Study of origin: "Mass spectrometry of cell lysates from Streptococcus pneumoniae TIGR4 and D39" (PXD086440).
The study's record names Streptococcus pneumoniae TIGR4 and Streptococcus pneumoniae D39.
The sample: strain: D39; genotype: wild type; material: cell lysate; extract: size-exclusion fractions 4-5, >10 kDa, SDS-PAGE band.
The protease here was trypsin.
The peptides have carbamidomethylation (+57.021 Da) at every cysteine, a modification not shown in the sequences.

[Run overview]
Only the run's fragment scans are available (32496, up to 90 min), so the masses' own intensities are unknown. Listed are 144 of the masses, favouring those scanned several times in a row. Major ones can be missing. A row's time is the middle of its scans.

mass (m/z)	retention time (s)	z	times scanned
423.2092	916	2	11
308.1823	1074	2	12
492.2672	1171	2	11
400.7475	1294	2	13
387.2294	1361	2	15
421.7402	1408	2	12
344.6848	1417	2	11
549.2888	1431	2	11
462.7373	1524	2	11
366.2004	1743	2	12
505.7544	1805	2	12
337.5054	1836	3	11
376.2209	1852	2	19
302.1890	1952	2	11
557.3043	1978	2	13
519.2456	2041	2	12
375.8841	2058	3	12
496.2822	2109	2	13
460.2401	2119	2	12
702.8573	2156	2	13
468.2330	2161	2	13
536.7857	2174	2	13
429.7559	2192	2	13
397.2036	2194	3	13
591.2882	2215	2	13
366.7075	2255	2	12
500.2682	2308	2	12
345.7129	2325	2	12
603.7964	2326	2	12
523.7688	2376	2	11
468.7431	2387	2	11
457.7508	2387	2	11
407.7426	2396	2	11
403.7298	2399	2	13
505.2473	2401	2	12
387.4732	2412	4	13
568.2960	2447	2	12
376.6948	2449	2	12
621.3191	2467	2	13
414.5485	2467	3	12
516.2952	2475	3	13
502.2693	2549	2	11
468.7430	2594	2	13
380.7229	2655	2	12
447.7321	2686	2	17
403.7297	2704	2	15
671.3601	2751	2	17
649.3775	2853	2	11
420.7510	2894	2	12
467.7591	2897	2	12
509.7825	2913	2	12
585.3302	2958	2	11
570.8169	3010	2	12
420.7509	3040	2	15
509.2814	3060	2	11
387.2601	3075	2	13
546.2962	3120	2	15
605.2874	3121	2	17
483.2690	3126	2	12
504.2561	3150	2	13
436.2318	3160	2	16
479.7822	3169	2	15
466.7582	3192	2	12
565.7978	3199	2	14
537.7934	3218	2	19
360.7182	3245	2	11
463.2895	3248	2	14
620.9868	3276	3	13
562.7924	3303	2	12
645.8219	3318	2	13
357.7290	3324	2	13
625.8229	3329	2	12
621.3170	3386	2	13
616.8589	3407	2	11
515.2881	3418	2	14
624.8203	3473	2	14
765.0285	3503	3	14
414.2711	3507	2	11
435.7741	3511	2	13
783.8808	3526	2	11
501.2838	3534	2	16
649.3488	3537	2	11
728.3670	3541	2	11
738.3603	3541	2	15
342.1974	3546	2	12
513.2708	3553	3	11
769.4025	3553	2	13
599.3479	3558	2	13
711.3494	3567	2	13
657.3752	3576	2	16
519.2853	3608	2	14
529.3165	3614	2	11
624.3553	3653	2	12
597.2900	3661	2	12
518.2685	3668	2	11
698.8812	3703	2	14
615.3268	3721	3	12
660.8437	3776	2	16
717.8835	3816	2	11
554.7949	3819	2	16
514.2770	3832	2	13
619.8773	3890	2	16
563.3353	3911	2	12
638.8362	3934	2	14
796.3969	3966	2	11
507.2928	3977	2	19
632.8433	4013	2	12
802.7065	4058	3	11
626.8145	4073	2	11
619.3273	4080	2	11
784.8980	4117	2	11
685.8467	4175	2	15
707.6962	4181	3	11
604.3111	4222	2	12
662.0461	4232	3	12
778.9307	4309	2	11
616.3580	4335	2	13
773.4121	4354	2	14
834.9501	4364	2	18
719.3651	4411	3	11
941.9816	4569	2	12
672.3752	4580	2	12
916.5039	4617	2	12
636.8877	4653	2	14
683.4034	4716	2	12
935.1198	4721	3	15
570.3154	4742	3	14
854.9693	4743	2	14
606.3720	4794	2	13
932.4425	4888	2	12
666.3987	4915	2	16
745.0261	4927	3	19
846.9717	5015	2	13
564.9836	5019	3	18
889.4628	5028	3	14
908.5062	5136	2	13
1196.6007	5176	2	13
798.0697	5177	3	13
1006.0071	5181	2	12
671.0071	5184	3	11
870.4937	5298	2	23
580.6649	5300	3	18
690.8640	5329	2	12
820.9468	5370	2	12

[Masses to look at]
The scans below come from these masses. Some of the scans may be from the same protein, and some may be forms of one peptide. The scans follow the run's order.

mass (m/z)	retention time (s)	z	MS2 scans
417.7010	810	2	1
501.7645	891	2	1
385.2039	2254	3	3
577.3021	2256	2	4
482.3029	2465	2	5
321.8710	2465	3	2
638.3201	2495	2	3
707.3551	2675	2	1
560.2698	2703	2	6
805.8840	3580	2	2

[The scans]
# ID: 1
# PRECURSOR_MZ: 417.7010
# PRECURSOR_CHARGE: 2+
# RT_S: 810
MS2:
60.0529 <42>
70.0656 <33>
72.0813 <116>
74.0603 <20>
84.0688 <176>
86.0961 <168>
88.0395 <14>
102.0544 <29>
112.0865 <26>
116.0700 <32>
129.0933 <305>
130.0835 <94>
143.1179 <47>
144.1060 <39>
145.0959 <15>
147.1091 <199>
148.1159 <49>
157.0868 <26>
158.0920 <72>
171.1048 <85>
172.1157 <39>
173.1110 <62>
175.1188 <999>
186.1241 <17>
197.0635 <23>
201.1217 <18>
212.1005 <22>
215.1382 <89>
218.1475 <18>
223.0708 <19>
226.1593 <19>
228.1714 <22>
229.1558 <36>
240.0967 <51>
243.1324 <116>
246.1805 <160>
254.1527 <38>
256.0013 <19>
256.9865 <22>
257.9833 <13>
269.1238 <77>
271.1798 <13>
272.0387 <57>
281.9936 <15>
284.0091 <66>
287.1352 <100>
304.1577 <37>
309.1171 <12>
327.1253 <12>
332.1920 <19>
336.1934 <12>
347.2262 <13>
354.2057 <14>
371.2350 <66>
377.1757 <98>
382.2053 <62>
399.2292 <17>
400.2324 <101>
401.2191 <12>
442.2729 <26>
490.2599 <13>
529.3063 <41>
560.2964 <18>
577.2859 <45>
Likeliest peptide: EQSISDR
Estimated probability: 70%
Assignments: 86.0961 -> L/I immonium | 88.0395 -> D immonium | 102.0544 -> a1 | 112.0865 -> R-NH3 immonium | 158.0920 -> y1-NH3 | 175.1188 -> y1 | 240.0967 -> b2-H2O | 327.1253 -> b3-H2O | 377.1757 -> y3 | 490.2599 -> y4 | 577.2859 -> y5

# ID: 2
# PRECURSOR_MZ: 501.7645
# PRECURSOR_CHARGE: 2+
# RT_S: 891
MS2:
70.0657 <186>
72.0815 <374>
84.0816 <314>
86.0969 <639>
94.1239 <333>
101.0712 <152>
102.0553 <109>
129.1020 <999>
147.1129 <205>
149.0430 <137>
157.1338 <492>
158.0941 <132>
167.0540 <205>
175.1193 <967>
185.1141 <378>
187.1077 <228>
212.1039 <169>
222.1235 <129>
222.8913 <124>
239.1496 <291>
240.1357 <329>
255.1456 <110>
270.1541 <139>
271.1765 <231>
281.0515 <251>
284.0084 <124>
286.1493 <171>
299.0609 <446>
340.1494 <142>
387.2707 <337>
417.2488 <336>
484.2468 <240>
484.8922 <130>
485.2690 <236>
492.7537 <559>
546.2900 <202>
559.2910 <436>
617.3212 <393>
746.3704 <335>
Likeliest peptide: QKEAELER
Estimated probability: 99%
Assignments: 84.0816 -> K-NH3 immonium | 86.0969 -> L/I immonium | 101.0712 -> a1 | 102.0553 -> E immonium | 158.0941 -> y1-NH3 | 175.1193 -> y1 | 239.1496 -> b2-H2O | 240.1357 -> b2-NH3 | 286.1493 -> y2-H2O | 417.2488 -> y3 | 546.2900 -> y4 | 617.3212 -> y5 | 746.3704 -> y6

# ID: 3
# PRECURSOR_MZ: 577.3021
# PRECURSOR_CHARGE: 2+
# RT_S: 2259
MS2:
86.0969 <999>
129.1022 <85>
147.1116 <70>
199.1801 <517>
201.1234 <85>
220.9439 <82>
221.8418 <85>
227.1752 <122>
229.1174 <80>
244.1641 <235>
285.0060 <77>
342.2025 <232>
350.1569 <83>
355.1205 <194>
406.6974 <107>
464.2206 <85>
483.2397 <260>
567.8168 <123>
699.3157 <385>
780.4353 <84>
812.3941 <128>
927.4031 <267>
Likeliest peptide: IIDISEHNGR
Estimated probability: 90%
Assignments: 86.0969 -> L/I immonium | 199.1801 -> a2 | 201.1234 -> int IS | 227.1752 -> b2 | 229.1174 -> int ID | 342.2025 -> b3 | 350.1569 -> y6^2 | 406.6974 -> y7^2 | 464.2206 -> y8^2 | 483.2397 -> y4 | 699.3157 -> y6 | 812.3941 -> y7

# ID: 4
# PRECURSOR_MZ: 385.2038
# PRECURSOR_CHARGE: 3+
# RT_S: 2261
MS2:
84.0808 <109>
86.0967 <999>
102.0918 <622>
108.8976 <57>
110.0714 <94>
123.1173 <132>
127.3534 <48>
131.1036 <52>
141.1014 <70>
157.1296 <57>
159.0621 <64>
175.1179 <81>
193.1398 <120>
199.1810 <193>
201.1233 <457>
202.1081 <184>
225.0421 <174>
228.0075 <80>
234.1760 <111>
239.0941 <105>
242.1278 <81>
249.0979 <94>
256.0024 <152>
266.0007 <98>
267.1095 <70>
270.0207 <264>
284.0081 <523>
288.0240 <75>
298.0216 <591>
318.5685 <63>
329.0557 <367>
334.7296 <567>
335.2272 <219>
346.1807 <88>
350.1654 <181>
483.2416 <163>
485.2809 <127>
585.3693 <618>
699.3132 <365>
Same neutral mass as scan 3, at another charge and at about the same time. Recurring here: scan 3's y4, y6 and y6^2.
Likeliest peptide: IIDISEHNGR
Estimated probability: 90%
Assignments: 86.0967 -> L/I immonium | 110.0714 -> H immonium | 175.1179 -> y1 | 199.1810 -> a2 | 242.1278 -> y4^2 | 346.1807 -> y3 | 350.1654 -> y6^2 | 483.2416 -> y4 | 699.3132 -> y6

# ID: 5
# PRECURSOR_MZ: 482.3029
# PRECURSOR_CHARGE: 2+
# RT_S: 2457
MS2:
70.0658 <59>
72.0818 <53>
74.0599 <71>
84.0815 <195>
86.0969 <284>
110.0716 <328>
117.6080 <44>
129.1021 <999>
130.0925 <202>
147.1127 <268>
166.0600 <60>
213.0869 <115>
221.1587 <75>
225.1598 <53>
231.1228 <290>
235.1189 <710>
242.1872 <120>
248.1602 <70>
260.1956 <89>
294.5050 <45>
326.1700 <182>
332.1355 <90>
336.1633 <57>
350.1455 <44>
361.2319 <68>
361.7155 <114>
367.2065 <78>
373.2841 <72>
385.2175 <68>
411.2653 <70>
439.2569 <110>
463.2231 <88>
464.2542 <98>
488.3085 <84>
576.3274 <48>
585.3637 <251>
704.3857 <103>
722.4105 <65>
Likeliest peptide: LKHPDILK
Estimated probability: 99%
Assignments: 70.0658 -> P immonium | 84.0815 -> K-NH3 immonium | 86.0969 -> L/I immonium | 110.0716 -> H immonium | 129.1021 -> y1-H2O | 147.1127 -> y1 | 225.1598 -> b2-NH3 | 242.1872 -> b2 | 260.1956 -> y2 | 326.1700 -> int PDI | 350.1455 -> int HPD | 361.2319 -> b3-H2O | 361.7155 -> y6^2 | 373.2841 -> y3 | 439.2569 -> int PDIL | 488.3085 -> y4 | 585.3637 -> y5 | 722.4105 -> y6

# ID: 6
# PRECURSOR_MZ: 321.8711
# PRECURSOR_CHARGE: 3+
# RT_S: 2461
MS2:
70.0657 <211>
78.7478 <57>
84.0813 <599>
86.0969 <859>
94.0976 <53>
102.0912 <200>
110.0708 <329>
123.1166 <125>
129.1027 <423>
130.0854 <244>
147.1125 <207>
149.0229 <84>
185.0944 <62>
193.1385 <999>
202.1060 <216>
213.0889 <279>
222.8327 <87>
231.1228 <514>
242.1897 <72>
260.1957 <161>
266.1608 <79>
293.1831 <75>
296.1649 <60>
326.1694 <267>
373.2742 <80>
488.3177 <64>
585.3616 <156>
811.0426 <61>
Same neutral mass as scan 5, at another charge and at about the same time. Shared peaks include that scan's y1, y2 and y5.
Likeliest peptide: LKHPDILK
Estimated probability: 99%
Assignments: 70.0657 -> P immonium | 84.0813 -> K-NH3 immonium | 86.0969 -> L/I immonium | 110.0708 -> H immonium | 129.1027 -> y1-H2O | 130.0854 -> y1-NH3 | 147.1125 -> y1 | 260.1957 -> y2 | 293.1831 -> y5^2 | 296.1649 -> b5^2 | 326.1694 -> int PDI | 585.3616 -> y5

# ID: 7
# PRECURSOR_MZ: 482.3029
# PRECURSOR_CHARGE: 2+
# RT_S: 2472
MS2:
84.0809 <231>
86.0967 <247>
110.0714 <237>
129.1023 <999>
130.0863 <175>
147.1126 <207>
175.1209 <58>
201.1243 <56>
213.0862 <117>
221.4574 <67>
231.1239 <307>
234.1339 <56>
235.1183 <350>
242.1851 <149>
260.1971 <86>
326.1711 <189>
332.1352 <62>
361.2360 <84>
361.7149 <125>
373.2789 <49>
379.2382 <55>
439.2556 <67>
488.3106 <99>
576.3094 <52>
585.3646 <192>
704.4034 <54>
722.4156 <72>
Same precursor as scan 5 and at about the same time. Recurring here: that scan's b2, y1, y2, y3, y4, y5, y6 and y6^2.
Likeliest peptide: LKHPDILK
Estimated probability: 99%
Assignments: 84.0809 -> K-NH3 immonium | 86.0967 -> L/I immonium | 110.0714 -> H immonium | 129.1023 -> y1-H2O | 130.0863 -> y1-NH3 | 147.1126 -> y1 | 213.0862 -> int PD | 235.1183 -> int HP | 242.1851 -> b2 | 260.1971 -> y2 | 326.1711 -> int PDI | 361.2360 -> b3-H2O | 361.7149 -> y6^2 | 373.2789 -> y3 | 379.2382 -> b3 | 439.2556 -> int PDIL | 488.3106 -> y4 | 585.3646 -> y5 | 704.4034 -> b6 | 722.4156 -> y6

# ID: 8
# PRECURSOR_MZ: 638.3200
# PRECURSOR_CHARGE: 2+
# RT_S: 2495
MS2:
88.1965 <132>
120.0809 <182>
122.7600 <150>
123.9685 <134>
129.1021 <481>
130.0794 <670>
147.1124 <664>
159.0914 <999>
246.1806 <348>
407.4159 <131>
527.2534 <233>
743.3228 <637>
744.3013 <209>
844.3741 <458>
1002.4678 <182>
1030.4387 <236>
Likeliest peptide: RAPSDTDTWVK
Estimated probability: 99%
Assignments: 129.1021 -> y1-H2O | 147.1124 -> y1 | 159.0914 -> W immonium | 246.1806 -> y2 | 527.2534 -> b5 | 743.3228 -> b7 | 844.3741 -> b8 | 1030.4387 -> b9

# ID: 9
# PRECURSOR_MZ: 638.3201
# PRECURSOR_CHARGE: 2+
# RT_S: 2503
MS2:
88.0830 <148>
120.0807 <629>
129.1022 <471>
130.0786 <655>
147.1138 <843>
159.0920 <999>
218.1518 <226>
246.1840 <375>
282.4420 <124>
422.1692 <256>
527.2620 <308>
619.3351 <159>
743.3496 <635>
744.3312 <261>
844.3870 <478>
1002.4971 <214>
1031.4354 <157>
The same precursor as scan 8 and at about the same time. The peaks in common include scan 8's b5, b8, y1 and y2.
Likeliest peptide: RAPSDTDTWVK
Estimated probability: 90%
Assignments: 129.1022 -> y1-H2O | 147.1138 -> y1 | 159.0920 -> W immonium | 246.1840 -> y2 | 527.2620 -> b5 | 844.3870 -> b8

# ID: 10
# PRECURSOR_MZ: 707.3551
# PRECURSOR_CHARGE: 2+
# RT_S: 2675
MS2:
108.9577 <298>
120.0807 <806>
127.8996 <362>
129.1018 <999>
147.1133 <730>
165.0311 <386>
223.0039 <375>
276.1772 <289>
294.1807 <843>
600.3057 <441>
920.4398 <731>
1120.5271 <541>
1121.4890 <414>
Likeliest peptide: KYREEVDAEFK
Estimated probability: 90%
Assignments: 120.0807 -> F immonium | 129.1018 -> y1-H2O | 147.1133 -> y1 | 294.1807 -> y2 | 920.4398 -> b7 | 1120.5271 -> b9

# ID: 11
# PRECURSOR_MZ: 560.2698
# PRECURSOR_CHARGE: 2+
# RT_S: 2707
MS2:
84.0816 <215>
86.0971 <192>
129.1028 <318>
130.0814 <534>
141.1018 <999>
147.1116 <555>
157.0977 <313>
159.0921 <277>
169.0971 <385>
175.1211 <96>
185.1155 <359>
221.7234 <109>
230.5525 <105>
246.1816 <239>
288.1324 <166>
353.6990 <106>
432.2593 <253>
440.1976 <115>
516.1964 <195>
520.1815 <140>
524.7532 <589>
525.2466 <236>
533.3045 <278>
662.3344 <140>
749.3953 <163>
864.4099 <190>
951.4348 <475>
Likeliest peptide: APSDTDTWVK
Estimated probability: 99%
Assignments: 84.0816 -> K-NH3 immonium | 129.1028 -> y1-H2O | 141.1018 -> a2 | 147.1116 -> y1 | 159.0921 -> W immonium | 169.0971 -> b2 | 246.1816 -> y2 | 288.1324 -> int TW | 432.2593 -> y3 | 516.1964 -> int PSDTD | 524.7532 -> y9^2 | 533.3045 -> y4 | 749.3953 -> y6 | 864.4099 -> y7 | 951.4348 -> y8

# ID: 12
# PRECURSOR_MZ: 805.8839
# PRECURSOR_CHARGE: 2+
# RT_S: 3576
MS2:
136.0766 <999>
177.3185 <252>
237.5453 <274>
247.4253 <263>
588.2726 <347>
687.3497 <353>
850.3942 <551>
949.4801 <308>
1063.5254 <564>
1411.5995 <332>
Likeliest peptide: QAGYQNVYVYSYR
Estimated probability: 90%
Assignments: 136.0766 -> Y immonium | 588.2726 -> y4 | 687.3497 -> y5 | 949.4801 -> y7 | 1063.5254 -> y8

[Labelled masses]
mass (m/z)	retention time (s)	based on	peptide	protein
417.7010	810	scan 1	EQSISDR (uncertain)	rny, if the peptide is right
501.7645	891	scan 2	QKEAELER	rny
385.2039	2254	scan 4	IIDISEHNGR	a variant or close relative of lytC
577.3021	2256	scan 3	IIDISEHNGR	a variant or close relative of lytC
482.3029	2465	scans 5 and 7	LKHPDILK	lytC
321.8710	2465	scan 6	LKHPDILK	lytC
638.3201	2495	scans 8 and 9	RAPSDTDTWVK	a variant or close relative of lytC
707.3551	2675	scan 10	KYREEVDAEFK	rny
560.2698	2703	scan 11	APSDTDTWVK	a variant or close relative of lytC
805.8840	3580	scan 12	QAGYQNVYVYSYR	lytC

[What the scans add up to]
- Scans 2 and 10: 2 peptides of Ribonuclease Y (rny, Q04J36). These scans cover residues 85-95 and 156-163 of its 537 residues. Scan 1 may belong here too.
- Scans 3, 4, 5, 6, 7, 8, 9, 11 and 12: 5 peptides of Lysozyme (lytC, A0A0H2XFA2) or of its close relatives.